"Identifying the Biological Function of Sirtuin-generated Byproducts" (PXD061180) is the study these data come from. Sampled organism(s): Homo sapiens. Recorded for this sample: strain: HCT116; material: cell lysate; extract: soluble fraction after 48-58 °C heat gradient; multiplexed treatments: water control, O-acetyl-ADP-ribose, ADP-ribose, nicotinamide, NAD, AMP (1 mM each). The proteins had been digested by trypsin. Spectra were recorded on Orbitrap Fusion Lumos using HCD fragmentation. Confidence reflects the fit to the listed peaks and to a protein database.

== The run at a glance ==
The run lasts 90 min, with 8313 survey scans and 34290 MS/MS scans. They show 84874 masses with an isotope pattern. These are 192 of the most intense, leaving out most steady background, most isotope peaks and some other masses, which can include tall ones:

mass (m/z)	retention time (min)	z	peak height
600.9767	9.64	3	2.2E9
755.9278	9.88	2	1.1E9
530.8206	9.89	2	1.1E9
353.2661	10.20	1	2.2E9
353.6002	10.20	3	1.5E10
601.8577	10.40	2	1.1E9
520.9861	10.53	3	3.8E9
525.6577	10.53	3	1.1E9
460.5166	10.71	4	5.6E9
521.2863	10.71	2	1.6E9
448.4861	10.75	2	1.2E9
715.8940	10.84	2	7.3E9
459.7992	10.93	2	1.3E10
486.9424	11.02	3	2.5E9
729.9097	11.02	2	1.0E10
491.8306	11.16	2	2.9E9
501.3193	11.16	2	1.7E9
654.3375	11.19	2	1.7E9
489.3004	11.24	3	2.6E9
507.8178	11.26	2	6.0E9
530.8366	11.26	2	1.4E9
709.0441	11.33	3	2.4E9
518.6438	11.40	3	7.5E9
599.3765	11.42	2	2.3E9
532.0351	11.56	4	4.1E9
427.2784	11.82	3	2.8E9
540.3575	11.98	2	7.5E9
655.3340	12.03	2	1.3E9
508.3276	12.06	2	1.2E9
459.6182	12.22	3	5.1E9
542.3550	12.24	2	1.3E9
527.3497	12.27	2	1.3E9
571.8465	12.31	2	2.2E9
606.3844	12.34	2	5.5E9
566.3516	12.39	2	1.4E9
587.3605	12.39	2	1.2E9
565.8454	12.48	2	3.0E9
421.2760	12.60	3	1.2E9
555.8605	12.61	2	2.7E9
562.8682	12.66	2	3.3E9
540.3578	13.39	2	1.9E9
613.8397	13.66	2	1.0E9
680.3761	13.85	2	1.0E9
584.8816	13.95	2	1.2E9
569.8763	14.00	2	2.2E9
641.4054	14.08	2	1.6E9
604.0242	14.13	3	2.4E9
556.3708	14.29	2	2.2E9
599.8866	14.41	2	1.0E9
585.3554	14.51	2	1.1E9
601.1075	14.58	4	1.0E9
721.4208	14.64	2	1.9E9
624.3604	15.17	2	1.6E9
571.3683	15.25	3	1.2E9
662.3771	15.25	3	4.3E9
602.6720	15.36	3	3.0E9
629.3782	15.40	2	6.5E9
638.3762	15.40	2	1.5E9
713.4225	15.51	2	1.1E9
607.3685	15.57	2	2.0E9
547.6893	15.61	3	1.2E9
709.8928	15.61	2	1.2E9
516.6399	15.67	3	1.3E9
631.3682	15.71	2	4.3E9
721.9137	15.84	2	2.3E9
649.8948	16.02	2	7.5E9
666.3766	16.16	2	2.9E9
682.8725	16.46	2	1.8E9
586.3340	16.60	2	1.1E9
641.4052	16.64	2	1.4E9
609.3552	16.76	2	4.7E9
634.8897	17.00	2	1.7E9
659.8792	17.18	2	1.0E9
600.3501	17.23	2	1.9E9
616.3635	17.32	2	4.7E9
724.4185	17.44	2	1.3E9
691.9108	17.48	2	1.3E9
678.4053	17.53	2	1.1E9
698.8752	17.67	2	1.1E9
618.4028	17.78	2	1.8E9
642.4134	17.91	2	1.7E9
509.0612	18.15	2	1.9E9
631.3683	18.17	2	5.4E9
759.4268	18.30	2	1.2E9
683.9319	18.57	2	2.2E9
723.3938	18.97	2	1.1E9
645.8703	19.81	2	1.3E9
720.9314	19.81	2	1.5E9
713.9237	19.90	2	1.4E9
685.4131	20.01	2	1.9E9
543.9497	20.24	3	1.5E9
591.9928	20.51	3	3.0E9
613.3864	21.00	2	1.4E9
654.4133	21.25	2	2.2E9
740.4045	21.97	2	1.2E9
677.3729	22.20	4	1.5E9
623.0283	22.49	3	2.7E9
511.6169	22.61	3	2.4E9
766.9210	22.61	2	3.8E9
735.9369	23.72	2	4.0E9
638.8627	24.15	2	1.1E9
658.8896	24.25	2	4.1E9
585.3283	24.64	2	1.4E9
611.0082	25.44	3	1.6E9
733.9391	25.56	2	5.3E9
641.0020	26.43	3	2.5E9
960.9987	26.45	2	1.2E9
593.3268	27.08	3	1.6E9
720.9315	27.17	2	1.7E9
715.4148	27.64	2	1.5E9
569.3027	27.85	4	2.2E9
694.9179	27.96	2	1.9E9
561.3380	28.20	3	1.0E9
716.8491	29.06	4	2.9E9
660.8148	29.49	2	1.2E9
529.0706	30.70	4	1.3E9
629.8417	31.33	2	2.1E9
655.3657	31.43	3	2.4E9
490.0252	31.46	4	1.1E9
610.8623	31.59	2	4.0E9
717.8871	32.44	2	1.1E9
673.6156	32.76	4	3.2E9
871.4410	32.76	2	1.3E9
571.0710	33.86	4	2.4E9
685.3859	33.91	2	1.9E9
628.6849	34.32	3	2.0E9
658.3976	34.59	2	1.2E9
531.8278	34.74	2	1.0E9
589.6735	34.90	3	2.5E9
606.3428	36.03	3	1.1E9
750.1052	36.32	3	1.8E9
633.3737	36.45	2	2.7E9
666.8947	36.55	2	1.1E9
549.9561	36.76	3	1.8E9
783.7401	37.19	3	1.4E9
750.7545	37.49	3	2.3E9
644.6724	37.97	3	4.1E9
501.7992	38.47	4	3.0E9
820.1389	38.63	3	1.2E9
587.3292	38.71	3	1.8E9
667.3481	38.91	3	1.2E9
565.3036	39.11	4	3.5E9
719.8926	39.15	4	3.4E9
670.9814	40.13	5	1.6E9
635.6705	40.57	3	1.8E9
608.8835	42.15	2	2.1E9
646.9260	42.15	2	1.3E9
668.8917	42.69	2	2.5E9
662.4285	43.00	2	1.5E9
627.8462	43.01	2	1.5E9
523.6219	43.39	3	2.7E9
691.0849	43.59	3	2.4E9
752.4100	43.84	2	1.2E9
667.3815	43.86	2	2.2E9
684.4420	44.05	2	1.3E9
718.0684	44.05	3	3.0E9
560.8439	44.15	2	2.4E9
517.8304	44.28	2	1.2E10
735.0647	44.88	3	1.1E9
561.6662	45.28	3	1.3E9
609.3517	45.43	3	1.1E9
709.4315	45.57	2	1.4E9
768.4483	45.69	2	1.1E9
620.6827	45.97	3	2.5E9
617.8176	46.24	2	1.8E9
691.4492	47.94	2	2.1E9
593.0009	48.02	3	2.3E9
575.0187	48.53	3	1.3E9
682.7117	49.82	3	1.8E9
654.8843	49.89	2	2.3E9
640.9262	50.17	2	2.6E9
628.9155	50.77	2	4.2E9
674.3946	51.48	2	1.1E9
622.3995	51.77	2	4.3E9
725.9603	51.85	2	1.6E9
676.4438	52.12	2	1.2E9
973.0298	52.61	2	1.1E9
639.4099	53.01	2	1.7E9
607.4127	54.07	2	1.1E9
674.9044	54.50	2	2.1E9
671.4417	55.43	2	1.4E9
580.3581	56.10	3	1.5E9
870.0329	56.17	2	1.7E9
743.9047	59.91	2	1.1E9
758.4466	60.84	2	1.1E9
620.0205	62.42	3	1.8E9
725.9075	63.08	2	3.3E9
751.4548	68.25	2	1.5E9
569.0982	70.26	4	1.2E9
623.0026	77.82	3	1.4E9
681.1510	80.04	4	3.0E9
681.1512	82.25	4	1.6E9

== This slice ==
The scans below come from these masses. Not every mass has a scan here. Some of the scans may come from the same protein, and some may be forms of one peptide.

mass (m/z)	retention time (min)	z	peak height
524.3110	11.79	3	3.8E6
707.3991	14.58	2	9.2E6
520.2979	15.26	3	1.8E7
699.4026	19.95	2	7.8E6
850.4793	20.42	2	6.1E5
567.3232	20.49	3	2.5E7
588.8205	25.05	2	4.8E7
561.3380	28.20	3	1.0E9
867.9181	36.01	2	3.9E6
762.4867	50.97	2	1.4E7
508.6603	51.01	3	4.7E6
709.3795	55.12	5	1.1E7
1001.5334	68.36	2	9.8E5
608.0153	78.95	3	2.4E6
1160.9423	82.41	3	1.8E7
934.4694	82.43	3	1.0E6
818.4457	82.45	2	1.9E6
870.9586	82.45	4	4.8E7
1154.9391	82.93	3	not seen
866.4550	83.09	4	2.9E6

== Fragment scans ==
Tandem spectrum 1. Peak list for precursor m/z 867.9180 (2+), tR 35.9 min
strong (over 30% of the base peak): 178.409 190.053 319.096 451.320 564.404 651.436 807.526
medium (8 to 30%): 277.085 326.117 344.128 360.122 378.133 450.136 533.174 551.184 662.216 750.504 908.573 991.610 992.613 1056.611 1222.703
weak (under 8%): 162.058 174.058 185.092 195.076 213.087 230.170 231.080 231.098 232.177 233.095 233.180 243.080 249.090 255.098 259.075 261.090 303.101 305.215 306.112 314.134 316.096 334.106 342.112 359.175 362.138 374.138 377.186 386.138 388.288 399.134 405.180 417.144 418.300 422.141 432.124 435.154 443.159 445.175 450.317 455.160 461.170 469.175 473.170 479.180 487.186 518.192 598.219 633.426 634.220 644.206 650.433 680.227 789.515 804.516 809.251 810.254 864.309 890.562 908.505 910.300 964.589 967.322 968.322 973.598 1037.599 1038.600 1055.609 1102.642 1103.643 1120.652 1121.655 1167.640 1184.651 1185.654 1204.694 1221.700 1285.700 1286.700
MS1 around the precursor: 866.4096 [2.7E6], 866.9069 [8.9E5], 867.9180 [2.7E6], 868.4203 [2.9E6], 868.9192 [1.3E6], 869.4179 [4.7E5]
Fragment matches: 162.06 a1; 190.05 b1; 213.09 int(TE-H2O); 231.08 int(M[Oxidation]T-H2O); 231.10 int(TE); 233.10 int(MT); 243.08 int(EM-H2O); 249.09 int(M[Oxidation]T); 255.10 b2-CH4SO; 259.08 int(EM[Oxidation]-H2O); 261.09 int(EM); 277.09 int(EM[Oxidation]); 305.22 intact tag; 306.11 int(M[Oxidation]TG); 319.10 b2; 344.13 int(EMT-H2O); 360.12 int(TEM[Oxidation]-H2O); 362.14 int(EMT); 378.13 int(TEM[Oxidation]); 386.14 b3-CH4SO; 405.18 int(M[Oxidation]TGV); 422.14 a3; 432.12 b3-H2O; 435.15 int(EM[Oxidation]TG); 450.14 b3; 451.32 y1; 479.18 int(TEM[Oxidation]T); 487.19 b4-CH4SO; 533.17 b4-H2O; 551.18 b4; 564.40 y2; 633.43 y3-H2O; 651.44 y3; 662.22 b5-H2O; 680.23 b5; 750.50 y4; 789.52 y5-H2O; 807.53 y5; 809.25 b6-H2O; 864.31 b7-CH4SO; 890.56 y6-H2O; 908.57 y6; 910.30 b7-H2O; 967.32 b8-H2O; 991.61 y7-CH4SO; 992.61 y7-CH4SO iso1; 1037.60 y7-H2O; 1055.61 y7; 1120.65 y8-CH4SO; 1184.65 y8; 1185.65 y8 iso1; 1221.70 y9-CH4SO; 1285.70 y9
Best candidate: [Acetyl]-M[Oxidation]EMTEM[Oxidation]TGVSLK[TMTpro]
Match confidence: highly likely, 95%

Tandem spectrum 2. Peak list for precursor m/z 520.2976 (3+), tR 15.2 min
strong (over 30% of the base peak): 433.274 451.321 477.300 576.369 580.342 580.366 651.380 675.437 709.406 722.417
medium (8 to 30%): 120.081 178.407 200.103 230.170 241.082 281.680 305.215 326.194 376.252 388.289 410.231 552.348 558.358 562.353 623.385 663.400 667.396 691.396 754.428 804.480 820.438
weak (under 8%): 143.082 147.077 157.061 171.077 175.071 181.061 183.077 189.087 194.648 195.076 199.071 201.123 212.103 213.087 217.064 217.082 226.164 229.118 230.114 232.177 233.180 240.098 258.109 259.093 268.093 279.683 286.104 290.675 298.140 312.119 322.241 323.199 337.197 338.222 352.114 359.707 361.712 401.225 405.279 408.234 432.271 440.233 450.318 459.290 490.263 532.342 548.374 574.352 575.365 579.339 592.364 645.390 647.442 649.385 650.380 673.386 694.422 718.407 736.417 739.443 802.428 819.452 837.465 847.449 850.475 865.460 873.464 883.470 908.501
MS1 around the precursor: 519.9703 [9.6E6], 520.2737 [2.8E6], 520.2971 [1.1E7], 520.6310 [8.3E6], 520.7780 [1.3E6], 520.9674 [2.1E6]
Fragment matches: 120.08 Imm-F; 143.08 int(AA); 200.10 int(AQ); 226.16 y1²⁺; 230.11 int(QE-CO); 240.10 int(QE-H2O); 241.08 int(EE-H2O); 258.11 int(QE); 259.09 int(EE); 281.68 y2-H2O²⁺; 305.22 intact tag; 405.28 a1; 410.23 y4-H2O²⁺; 433.27 b1; 451.32 y1; 552.35 a2; 562.35 y2-H2O; 580.34 b2; 580.37 y2; 623.39 a3; 651.38 b3; 691.40 y3-H2O; 694.42 a4; 709.41 y3; 722.42 b4; 819.45 y4-H2O; 820.44 y4-NH3; 837.47 y4; 850.48 b5; 908.50 y5
Best candidate: [TMTpro]-QFAAQEEK[TMTpro]
Match confidence: almost certain, 99%

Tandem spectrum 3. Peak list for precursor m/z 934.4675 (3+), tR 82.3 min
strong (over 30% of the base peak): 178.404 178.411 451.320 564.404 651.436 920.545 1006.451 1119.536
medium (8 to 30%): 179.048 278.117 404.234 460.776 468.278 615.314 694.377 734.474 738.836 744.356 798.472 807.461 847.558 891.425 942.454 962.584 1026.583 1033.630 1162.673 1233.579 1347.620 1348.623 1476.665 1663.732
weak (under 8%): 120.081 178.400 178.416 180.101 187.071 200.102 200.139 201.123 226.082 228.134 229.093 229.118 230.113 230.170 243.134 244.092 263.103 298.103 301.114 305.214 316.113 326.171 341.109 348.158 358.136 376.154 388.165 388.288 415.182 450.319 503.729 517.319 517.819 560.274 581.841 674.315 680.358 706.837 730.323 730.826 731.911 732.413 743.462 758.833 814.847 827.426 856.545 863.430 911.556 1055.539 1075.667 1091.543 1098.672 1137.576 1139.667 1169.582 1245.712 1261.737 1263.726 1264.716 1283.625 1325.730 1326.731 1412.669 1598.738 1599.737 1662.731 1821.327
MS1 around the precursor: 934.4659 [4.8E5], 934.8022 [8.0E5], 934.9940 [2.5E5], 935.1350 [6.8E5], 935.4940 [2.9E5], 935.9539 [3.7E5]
Fragment matches: 120.08 Imm-F; 298.10 int(EGE-H2O); 301.11 int(NEG); 305.21 intact tag; 316.11 int(EGE); 348.16 int(LM[Oxidation]S); 358.14 int(NNE); 376.15 int(DLM[Oxidation]); 415.18 int(GEID); 451.32 y1; 468.28 b1; 564.40 y2; 615.31 b2; 651.44 y3; 680.36 b3-CH4SO; 734.47 y4-CH4SO; 744.36 b3; 798.47 y4; 827.43 b4-CH4SO; 847.56 y5-CH4SO; 863.43 a4; 891.43 b4; 911.56 y5; 942.45 b5-CH4SO; 962.58 y6-CH4SO; 1006.45 b5; 1026.58 y6; 1055.54 b6-CH4SO; 1075.67 y7-CH4SO; 1091.54 a6; 1119.54 b6; 1139.67 y7; 1169.58 b7-CH4SO; 1233.58 b7; 1261.74 y9-CH4SO; 1283.63 b8-CH4SO; 1325.73 y9; 1326.73 y9 iso1; 1347.62 b8; 1348.62 b8 iso1; 1412.67 b9-CH4SO; 1476.67 b9; 1598.74 b11-CH4SO; 1599.74 b11-CH4SO iso1; 1662.73 b11; 1663.73 b11 iso1
Best candidate: [TMTpro]-YM[Oxidation]EFDLNNEGEIDLM[Oxidation]SLK[TMTpro]
Match confidence: almost certain, 99%

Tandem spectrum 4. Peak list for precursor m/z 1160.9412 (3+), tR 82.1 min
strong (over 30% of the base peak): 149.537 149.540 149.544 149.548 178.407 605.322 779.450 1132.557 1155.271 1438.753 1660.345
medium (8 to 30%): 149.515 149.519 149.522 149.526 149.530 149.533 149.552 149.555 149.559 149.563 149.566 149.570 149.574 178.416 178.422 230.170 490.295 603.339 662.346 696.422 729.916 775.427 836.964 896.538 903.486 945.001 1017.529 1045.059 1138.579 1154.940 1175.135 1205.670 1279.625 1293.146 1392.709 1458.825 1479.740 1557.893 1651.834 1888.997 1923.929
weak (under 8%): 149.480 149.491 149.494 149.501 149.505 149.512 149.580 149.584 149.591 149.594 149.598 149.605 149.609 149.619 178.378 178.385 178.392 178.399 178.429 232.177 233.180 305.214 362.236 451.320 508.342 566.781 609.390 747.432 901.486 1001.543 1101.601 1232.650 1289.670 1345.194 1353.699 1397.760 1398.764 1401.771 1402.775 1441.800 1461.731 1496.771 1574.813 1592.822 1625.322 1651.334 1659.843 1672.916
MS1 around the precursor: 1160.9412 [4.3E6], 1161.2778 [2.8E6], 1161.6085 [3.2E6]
Fragment matches: 305.21 intact tag; 362.24 b1; 451.32 y1; 490.30 b2; 508.34 y2; 603.34 y9²⁺; 605.32 b3; 609.39 y3; 662.35 b4; 696.42 y4; 729.92 y11²⁺; 747.43 a5; 775.43 b5; 779.45 y12²⁺; 836.96 y13²⁺; 896.54 y6; 901.49 y14²⁺; 903.49 b6; 945.00 y15²⁺; 1001.54 y16²⁺; 1017.53 b7; 1045.06 y17²⁺; 1101.60 y18²⁺; 1132.56 b8; 1138.58 b18²⁺; 1154.94 precursor-H2O³⁺; 1155.27 precursor-NH3³⁺; 1175.14 y19²⁺; 1205.67 y9; 1232.65 y20²⁺; 1279.63 b9; 1289.67 y21²⁺; 1293.15 b21²⁺; 1345.19 y22-NH3²⁺; 1353.70 y22²⁺; 1392.71 b10; 1438.75 y24²⁺; 1441.80 y11-NH3; 1458.83 y11; 1461.73 b11-H2O; 1479.74 b11; 1557.89 y12; 1574.81 b12-H2O; 1592.82 b12; 1672.92 y13; 1889.00 y15; 1923.93 b15
Best candidate: [TMTpro]-GQDGLQNDFLSISEDVPRPPDTVSTGK[TMTpro]
Match confidence: almost certain, 99%

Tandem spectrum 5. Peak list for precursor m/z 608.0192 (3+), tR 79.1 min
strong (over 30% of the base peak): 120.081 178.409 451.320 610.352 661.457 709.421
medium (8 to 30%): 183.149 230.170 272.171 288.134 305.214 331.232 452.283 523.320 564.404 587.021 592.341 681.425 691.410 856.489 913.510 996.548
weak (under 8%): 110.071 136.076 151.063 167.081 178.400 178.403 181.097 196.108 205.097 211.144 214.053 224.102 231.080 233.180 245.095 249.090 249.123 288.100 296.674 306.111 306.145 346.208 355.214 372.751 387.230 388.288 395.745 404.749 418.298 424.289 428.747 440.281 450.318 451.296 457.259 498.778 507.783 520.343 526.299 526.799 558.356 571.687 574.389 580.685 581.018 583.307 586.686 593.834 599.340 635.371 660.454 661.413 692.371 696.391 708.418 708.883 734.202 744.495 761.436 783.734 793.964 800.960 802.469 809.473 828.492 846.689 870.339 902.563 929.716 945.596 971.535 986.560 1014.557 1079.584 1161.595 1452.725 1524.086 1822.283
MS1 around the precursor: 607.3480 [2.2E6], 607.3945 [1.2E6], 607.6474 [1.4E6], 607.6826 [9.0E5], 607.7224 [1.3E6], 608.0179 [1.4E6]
Fragment matches: 120.08 Imm-F; 183.15 int(PL-CO); 205.10 int(FG); 211.14 int(PL); 231.08 int(TM[Oxidation]-H2O); 245.10 int(M[Oxidation]P); 249.09 int(TM[Oxidation]); 288.10 int(GTM[Oxidation]-H2O); 288.13 int(FGT-H2O); 305.21 intact tag; 306.11 int(GTM[Oxidation]); 306.15 int(FGT); 331.23 y3²⁺; 372.75 y4-CH4SO²⁺; 404.75 y4²⁺; 424.29 a1; 451.32 y1; 452.28 b1; 523.32 b2; 564.40 y2; 586.69 precursor-CH4SO³⁺; 592.34 b3-H2O; 610.35 b3; 661.46 y3; 681.43 a4; 691.41 b4-H2O; 709.42 b4; 744.50 y4-CH4SO; 828.49 a5; 856.49 b5; 902.56 y6-CH4SO; 913.51 b6; 986.56 a7; 996.55 b7-H2O; 1014.56 b7; 1161.60 b8
Best candidate: [TMTpro]-FASVFGTM[Oxidation]PLK[TMTpro]
Match confidence: almost certain, 99%

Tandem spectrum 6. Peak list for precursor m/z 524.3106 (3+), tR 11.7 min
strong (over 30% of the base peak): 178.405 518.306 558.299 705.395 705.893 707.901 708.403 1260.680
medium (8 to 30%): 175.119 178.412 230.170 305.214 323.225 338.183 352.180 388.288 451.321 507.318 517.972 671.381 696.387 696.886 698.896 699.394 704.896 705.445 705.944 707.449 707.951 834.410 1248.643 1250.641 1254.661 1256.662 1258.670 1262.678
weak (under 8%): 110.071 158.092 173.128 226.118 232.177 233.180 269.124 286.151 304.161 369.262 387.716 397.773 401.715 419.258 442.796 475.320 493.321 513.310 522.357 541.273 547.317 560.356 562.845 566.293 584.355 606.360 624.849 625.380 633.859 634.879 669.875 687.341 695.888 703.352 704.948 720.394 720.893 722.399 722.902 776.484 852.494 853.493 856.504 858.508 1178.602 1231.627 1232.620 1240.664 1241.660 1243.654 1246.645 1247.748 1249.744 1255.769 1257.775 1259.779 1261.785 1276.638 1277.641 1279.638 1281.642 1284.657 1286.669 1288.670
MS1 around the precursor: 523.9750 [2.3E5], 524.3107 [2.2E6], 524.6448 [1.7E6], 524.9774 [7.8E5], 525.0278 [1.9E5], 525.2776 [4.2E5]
Fragment matches: 158.09 y1-NH3; 175.12 y1; 286.15 y2-NH3; 305.21 intact tag; 369.26 b1²⁺; 442.80 b2²⁺; 507.32 b3²⁺; 518.31 precursor-H2O³⁺; 541.27 y5-NH3; 558.30 y5; 584.36 b5²⁺; 634.88 b6²⁺; 687.34 y6; 834.41 y7
Best candidate: [TMTpro]-K[TMTpro]FEPGTQR
Match confidence: almost certain, 99%

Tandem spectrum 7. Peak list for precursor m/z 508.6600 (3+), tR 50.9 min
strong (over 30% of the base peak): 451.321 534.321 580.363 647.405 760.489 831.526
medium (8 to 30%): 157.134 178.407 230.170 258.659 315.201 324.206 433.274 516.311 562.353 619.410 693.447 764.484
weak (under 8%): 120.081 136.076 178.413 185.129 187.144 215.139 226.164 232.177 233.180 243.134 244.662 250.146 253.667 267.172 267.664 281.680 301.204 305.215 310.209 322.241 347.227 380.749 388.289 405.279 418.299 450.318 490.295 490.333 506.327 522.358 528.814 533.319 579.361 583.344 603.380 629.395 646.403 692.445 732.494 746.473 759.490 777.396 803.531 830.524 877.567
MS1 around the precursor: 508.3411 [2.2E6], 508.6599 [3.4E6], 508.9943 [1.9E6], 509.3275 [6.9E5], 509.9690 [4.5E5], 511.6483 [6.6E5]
Fragment matches: 157.13 int(LA-CO); 185.13 int(LA); 187.14 int(TL-CO); 215.14 int(TL); 226.16 y1²⁺; 243.13 int(LE); 281.68 y2-H2O²⁺; 305.22 intact tag; 347.23 y3²⁺; 405.28 a1; 433.27 b1; 451.32 y1; 506.33 a2; 516.31 b2-H2O; 534.32 b2; 562.35 y2-H2O; 580.36 y2; 619.41 a3; 629.40 b3-H2O; 647.41 b3; 693.45 y3; 732.49 a4; 746.47 y4-H2O; 760.49 b4; 764.48 y4; 803.53 a5; 831.53 b5; 877.57 y5
Best candidate: [TMTpro]-QTLLALEK[TMTpro]
Match confidence: almost certain, 99%

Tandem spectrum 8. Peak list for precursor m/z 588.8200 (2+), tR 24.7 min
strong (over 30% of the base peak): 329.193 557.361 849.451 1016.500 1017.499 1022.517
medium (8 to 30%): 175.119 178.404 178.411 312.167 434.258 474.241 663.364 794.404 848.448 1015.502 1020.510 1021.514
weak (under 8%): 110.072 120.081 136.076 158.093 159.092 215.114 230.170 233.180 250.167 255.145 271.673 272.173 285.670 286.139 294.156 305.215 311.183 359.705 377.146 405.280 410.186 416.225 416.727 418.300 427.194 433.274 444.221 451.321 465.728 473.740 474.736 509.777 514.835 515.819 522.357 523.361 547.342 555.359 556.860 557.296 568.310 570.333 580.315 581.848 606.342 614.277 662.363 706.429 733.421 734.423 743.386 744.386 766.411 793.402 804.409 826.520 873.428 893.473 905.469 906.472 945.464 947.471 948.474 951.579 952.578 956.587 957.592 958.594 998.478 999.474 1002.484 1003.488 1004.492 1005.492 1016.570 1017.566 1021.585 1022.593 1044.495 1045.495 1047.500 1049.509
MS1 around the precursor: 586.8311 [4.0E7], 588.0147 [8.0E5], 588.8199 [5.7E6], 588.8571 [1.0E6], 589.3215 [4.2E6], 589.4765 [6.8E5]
Fragment matches: 158.09 y1-NH3; 159.09 Imm-W; 175.12 y1; 255.15 y2-NH3; 272.17 y2; 305.22 intact tag; 311.18 y3-H2O; 312.17 y3-NH3; 329.19 y3; 427.19 y4-NH3; 434.26 b1; 444.22 y4; 547.34 b2; 733.42 b3; 743.39 y6; 848.45 b4; 905.47 b5
Best candidate: [TMTpro]-ELWDGPR
Match confidence: almost certain, 99%

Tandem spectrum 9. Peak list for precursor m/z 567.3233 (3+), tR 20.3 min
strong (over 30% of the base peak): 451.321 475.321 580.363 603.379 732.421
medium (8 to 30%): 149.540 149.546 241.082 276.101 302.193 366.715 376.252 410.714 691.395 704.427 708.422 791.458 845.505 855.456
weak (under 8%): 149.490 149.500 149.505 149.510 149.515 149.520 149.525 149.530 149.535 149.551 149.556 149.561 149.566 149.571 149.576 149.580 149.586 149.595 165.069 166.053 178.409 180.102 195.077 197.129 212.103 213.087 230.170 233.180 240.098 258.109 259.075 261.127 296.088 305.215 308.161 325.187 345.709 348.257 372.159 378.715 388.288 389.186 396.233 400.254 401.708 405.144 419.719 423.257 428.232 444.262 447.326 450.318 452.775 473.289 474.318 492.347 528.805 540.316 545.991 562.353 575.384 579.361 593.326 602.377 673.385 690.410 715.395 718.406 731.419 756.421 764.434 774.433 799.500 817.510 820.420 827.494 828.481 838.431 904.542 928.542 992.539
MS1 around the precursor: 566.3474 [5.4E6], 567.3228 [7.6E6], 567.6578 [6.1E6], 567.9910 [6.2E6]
Fragment matches: 240.10 int(QE-H2O); 258.11 int(QE); 261.13 int(IM[Oxidation]); 276.10 int(M[Oxidation]Q); 305.22 intact tag; 345.71 y3-H2O²⁺; 348.26 a1; 376.25 b1; 389.19 int(IM[Oxidation]Q); 396.23 y4-CH4SO²⁺; 405.14 int(M[Oxidation]QE); 419.72 y4-NH3²⁺; 428.23 y4²⁺; 447.33 a2; 451.32 y1; 475.32 b2; 545.99 precursor-CH4SO³⁺; 562.35 y2-H2O; 575.38 a3; 580.36 y2; 603.38 b3; 690.41 y3-H2O; 691.40 y3-NH3; 704.43 a4; 708.42 y3; 715.40 b4-NH3; 732.42 b4; 791.46 y4-CH4SO; 817.51 a5; 827.49 b5-H2O; 828.48 b5-NH3; 838.43 y4-NH3; 845.51 b5; 855.46 y4; 904.54 y5-CH4SO; 928.54 b6-CH4SO; 992.54 b6
Best candidate: [TMTpro]-AVQEIM[Oxidation]QEK[TMTpro]
Match confidence: almost certain, 99%

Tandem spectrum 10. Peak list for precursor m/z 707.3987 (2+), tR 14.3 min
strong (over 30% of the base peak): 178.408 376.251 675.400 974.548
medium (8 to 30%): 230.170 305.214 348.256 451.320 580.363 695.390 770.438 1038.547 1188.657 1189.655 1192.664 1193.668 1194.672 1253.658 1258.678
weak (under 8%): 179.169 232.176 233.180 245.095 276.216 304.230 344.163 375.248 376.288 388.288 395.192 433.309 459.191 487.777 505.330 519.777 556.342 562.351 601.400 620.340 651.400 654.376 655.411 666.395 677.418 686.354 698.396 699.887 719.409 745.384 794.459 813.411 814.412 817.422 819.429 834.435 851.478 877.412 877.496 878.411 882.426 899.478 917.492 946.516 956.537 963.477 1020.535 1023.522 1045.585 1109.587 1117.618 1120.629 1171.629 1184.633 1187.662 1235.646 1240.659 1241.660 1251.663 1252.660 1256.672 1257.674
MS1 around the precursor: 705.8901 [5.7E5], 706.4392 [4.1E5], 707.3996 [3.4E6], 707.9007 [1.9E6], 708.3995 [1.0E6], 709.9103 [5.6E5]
Fragment matches: 305.21 intact tag; 344.16 int(PM[Oxidation]V); 348.26 a1; 376.25 b1; 433.31 y1-H2O; 451.32 y1; 459.19 int(PM[Oxidation]VD); 487.78 y6-CH4SO²⁺; 519.78 y6²⁺; 556.34 b3-CH4SO; 562.35 y2-H2O; 580.36 y2; 620.34 b3; 655.41 b4-CH4SO; 675.40 precursor-CH4SO²⁺; 695.39 y3; 698.40 precursor-H2O²⁺; 719.41 b4; 770.44 b5-CH4SO; 794.46 y4; 834.44 b5; 877.50 y5-CH4SO; 899.48 b6-CH4SO; 963.48 b6; 974.55 y6-CH4SO; 1020.54 y6-H2O; 1038.55 y6
Best candidate: [TMTpro]-APM[Oxidation]VDEK[TMTpro]
Match confidence: almost certain, 99%

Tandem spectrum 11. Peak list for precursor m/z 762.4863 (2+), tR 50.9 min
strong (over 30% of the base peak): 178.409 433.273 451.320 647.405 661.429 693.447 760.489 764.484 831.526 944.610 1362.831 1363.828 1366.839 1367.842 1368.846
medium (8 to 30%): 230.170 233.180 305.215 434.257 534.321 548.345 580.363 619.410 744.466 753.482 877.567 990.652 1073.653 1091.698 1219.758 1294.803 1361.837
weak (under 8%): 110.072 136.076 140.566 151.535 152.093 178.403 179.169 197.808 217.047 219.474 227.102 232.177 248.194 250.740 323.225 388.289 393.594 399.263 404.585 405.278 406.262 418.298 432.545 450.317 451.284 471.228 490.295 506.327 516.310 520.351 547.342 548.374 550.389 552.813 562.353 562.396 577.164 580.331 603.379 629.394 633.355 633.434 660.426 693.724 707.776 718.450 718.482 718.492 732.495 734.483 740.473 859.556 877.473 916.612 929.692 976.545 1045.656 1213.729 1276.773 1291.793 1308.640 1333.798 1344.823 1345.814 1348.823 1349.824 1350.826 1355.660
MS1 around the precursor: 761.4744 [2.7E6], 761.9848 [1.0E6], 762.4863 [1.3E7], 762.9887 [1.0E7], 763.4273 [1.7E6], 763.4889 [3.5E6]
The same neutral mass as scan 7, in a different charge state and at about the same time. Recurring here: scan 7's b3, b4, b5, y1, y2, y3, y4 and y5.
Fragment matches: 305.22 intact tag; 399.26 int(TLLA); 405.28 a1; 433.27 b1; 451.32 y1; 506.33 a2; 516.31 b2-H2O; 534.32 b2; 562.35 y2-H2O; 580.36 y2; 619.41 a3; 629.39 b3-H2O; 647.41 b3; 693.45 y3; 732.50 a4; 753.48 precursor-H2O²⁺; 760.49 b4; 764.48 y4; 831.53 b5; 859.56 y5-H2O; 877.57 y5; 916.61 a6; 944.61 b6; 990.65 y6; 1045.66 a7; 1073.65 b7; 1091.70 y7
Best candidate: [TMTpro]-QTLLALEK[TMTpro]
Match confidence: almost certain, 99%

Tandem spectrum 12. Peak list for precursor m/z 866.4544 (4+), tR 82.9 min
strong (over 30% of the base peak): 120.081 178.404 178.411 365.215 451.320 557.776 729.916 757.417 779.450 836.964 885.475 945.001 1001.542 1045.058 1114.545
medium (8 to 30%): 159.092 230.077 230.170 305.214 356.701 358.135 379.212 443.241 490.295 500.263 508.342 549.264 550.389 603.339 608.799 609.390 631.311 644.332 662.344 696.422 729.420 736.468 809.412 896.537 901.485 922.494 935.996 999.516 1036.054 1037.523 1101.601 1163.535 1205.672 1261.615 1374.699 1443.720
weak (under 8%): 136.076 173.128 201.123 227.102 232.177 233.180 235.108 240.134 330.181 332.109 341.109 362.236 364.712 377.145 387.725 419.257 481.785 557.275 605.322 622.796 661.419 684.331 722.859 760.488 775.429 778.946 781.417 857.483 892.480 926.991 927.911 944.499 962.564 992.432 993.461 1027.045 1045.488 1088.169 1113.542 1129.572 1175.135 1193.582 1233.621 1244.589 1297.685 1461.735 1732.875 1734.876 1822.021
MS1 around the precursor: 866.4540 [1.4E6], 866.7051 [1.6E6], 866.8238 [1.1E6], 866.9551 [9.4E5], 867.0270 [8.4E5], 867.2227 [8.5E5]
Fragment matches: no assignments
Best candidate: unassigned

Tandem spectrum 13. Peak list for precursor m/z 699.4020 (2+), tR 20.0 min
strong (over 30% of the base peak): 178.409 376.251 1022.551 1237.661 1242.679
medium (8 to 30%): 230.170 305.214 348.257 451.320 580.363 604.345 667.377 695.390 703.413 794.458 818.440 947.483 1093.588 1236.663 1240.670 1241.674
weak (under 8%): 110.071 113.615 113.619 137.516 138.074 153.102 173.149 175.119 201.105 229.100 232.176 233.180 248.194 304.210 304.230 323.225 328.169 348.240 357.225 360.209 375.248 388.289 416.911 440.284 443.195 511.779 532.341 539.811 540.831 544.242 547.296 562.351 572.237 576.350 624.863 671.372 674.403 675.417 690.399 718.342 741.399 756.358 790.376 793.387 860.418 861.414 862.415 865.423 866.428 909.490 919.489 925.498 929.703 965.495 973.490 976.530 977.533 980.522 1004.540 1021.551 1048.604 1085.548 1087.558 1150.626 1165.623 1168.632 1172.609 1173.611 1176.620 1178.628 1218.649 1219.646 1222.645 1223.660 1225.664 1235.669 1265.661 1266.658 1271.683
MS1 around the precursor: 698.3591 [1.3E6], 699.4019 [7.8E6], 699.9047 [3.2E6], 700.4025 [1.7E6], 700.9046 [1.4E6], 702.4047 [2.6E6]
Compared with scan 10, this peptide measures about 15.99 Da lighter. Shared peaks include scan 10's b1, y1, y2, y3 and y4. Shifted by that mass: scan 10's b3 to 604.35, b4 to 703.41, b5 to 818.44, b6 to 947.48, y6 to 1022.55.
Fragment matches: 201.11 int(PM-CO); 229.10 int(PM); 305.21 intact tag; 328.17 int(PMV); 348.26 a1; 376.25 b1; 443.20 int(PMVD); 451.32 y1; 511.78 y6²⁺; 562.35 y2-H2O; 572.24 int(PMVDE); 576.35 a3; 580.36 y2; 604.35 b3; 675.42 a4; 690.40 precursor-H2O²⁺; 695.39 y3; 703.41 b4; 794.46 y4; 818.44 b5; 919.49 a6; 925.50 y5; 947.48 b6; 1004.54 y6-H2O; 1022.55 y6
Best candidate: [TMTpro]-APMVDEK[TMTpro]
Match confidence: almost certain, 99%

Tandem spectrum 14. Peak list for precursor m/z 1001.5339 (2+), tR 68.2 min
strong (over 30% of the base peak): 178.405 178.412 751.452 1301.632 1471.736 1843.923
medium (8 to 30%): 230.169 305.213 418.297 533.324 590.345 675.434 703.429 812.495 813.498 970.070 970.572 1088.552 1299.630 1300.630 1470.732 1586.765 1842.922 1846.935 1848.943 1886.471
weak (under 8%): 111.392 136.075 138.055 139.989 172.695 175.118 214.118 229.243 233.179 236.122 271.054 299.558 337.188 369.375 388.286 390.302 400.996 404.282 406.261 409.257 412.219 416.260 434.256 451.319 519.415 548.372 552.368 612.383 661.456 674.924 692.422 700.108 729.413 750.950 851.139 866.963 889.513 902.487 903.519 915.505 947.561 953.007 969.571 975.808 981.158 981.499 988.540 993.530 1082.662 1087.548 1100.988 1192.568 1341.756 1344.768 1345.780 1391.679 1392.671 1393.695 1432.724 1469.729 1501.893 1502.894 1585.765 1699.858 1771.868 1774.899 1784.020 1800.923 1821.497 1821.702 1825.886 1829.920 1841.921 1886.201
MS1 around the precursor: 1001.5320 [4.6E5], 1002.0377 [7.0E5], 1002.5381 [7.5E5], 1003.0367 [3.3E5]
Fragment matches: 175.12 y1; 305.21 intact tag; 390.30 a1; 416.26 y3; 418.30 b1; 533.32 b2; 590.35 b3; 612.38 y5; 675.43 a4; 703.43 b4; 812.50 y7; 915.51 b6; 1087.55 y9; 1299.63 y11; 1469.73 y13
Best candidate: [TMTpro]-LDGIPDC[Carbamidomethyl]DISPVQIR
Match confidence: highly likely, 90%

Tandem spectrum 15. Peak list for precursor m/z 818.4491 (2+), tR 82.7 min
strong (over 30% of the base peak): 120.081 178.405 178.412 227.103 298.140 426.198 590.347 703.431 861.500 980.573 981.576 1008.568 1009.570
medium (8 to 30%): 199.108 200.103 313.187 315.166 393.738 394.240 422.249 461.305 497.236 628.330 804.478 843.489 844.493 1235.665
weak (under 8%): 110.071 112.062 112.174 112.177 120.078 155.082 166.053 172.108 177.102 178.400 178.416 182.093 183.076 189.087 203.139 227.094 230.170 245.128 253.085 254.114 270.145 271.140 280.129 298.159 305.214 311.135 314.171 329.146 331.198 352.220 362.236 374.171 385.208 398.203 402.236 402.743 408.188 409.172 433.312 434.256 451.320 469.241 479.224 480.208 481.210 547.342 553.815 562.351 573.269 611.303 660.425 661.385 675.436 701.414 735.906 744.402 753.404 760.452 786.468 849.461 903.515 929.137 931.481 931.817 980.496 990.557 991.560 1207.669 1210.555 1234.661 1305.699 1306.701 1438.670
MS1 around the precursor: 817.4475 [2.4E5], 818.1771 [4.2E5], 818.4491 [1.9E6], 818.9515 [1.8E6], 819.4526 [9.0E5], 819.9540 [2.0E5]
Fragment matches: 120.08 Imm-F; 203.14 y2; 271.14 int(AQA); 280.13 int(PEA-H2O); 298.14 int(PEA); 305.21 intact tag; 311.14 int(EAQ-H2O); 313.19 y3-H2O; 314.17 y3-NH3; 329.15 int(EAQ); 331.20 y3; 362.24 b1; 374.17 int(FPE); 385.21 y4-NH3; 402.24 y4; 426.20 int(PEAQ); 433.31 a2; 461.31 b2; 497.24 int(PEAQA); 562.35 a3; 590.35 b3; 611.30 y6-NH3; 628.33 y6; 675.44 a4; 703.43 b4; 786.47 b5-H2O; 804.48 b5; 843.49 b6-H2O; 844.49 b6-H2O iso1; 861.50 b6; 980.57 a7; 981.58 a7 iso1; 990.56 b7-H2O; 1008.57 b7; 1234.66 b9; 1305.70 b10
Best candidate: [TMTpro]-GVEITGFPEAQAL
Match confidence: almost certain, 99%

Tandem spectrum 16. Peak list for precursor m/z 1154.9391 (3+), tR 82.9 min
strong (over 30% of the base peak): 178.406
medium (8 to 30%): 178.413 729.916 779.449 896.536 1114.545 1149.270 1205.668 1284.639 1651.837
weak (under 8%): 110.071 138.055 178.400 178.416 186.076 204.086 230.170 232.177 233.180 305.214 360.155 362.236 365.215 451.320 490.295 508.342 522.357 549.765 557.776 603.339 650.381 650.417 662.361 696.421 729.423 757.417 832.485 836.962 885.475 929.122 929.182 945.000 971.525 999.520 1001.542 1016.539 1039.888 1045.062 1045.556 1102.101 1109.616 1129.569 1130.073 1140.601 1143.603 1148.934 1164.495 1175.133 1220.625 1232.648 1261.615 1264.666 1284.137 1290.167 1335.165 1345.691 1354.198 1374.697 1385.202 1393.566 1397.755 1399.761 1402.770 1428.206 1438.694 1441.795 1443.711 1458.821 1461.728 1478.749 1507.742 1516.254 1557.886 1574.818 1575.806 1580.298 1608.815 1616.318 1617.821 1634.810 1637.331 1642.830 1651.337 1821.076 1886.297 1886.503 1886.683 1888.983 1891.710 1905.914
Against scan 4, the neutral mass is about 18.01 Da lighter. Recurring here: that scan's y12²⁺, y13²⁺, y15, y15²⁺, y16²⁺, y17²⁺, y19²⁺ and y20²⁺. Moved by the same mass: that scan's b5 to 757.42, b6 to 885.48, b7 to 999.52, b8 to 1114.55, b9 to 1261.62.
Fragment matches: 305.21 intact tag; 362.24 b1; 451.32 y1; 490.30 b2; 508.34 y2; 603.34 y9²⁺; 696.42 y4; 729.42 a5; 729.92 y11²⁺; 757.42 b5; 779.45 y12²⁺; 836.96 y13²⁺; 885.48 b6; 896.54 y6; 945.00 y15²⁺; 971.53 a7; 999.52 b7; 1001.54 y16²⁺; 1045.06 y17²⁺; 1045.56 y17²⁺ iso1; 1114.55 b8; 1129.57 b18²⁺; 1130.07 b18²⁺ iso1; 1148.93 precursor-H2O³⁺; 1149.27 precursor-NH3³⁺; 1175.13 y19²⁺; 1205.67 y9; 1232.65 y20²⁺; 1261.62 b9; 1284.14 b21²⁺; 1284.64 b21²⁺ iso1; 1374.70 b10; 1441.80 y11-NH3; 1443.71 b11-H2O; 1458.82 y11; 1461.73 b11; 1478.75 y25-NH3²⁺; 1557.89 y12; 1574.82 b12; 1888.98 y15; 1905.91 b15
Best candidate: [TMTpro]-GQD[Dehydrated]GLQNDFLSISEDVPRPPDTVSTGK[TMTpro]
Match confidence: highly likely, 85%

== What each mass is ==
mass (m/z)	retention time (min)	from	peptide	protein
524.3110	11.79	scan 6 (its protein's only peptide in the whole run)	[TMTpro]-K[TMTpro]FEPGTQR	MOB3A (or a close relative) (rests on one peptide)
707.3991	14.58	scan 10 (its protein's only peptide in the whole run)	[TMTpro]-APM[Oxidation]VDEK[TMTpro]	SLC39A14 (rests on one peptide)
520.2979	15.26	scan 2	[TMTpro]-QFAAQEEK[TMTpro]	SLK
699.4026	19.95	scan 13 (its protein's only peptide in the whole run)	[TMTpro]-APMVDEK[TMTpro]	SLC39A14 (rests on one peptide)
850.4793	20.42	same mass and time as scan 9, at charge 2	[TMTpro]-AVQEIM[Oxidation]QEK[TMTpro]	GART
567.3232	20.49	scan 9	[TMTpro]-AVQEIM[Oxidation]QEK[TMTpro]	GART
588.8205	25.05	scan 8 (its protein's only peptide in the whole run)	[TMTpro]-ELWDGPR	XPNPEP3 (rests on one peptide)
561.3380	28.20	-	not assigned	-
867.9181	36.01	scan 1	[Acetyl]-M[Oxidation]EMTEM[Oxidation]TGVSLK[TMTpro]	PUS7
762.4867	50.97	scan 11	[TMTpro]-QTLLALEK[TMTpro]	BUB1B
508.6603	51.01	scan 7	[TMTpro]-QTLLALEK[TMTpro]	BUB1B
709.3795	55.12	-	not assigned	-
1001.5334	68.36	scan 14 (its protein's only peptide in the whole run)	[TMTpro]-LDGIPDC[Carbamidomethyl]DISPVQIR	MIS12 (rests on one peptide)
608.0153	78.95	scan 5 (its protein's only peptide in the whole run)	[TMTpro]-FASVFGTM[Oxidation]PLK[TMTpro]	EXT2 (rests on one peptide)
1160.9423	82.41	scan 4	[TMTpro]-GQDGLQNDFLSISEDVPRPPDTVSTGK[TMTpro]	PUS7
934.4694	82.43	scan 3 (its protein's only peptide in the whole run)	[TMTpro]-YM[Oxidation]EFDLNNEGEIDLM[Oxidation]SLK[TMTpro]	AIF1L (rests on one peptide)
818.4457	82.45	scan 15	[TMTpro]-GVEITGFPEAQAL	GART
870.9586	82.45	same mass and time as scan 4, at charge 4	[TMTpro]-GQDGLQNDFLSISEDVPRPPDTVSTGK[TMTpro]	PUS7
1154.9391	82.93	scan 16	[TMTpro]-GQD[Dehydrated]GLQNDFLSISEDVPRPPDTVSTGK[TMTpro]	PUS7
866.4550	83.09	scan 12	not assigned	-

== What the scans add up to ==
- Scans 1, 4 and 16: 2 peptides of Pseudouridylate synthase 7 homolog (PUS7, Q96PZ0). These scans cover residues 1-12 and 43-69 of its 661 residues.
- Scans 9 and 15: 2 peptides of Trifunctional purine biosynthetic protein adenosine-3 (GART, P22102). These scans cover residues 170-178 and 351-363 of its 1010 residues.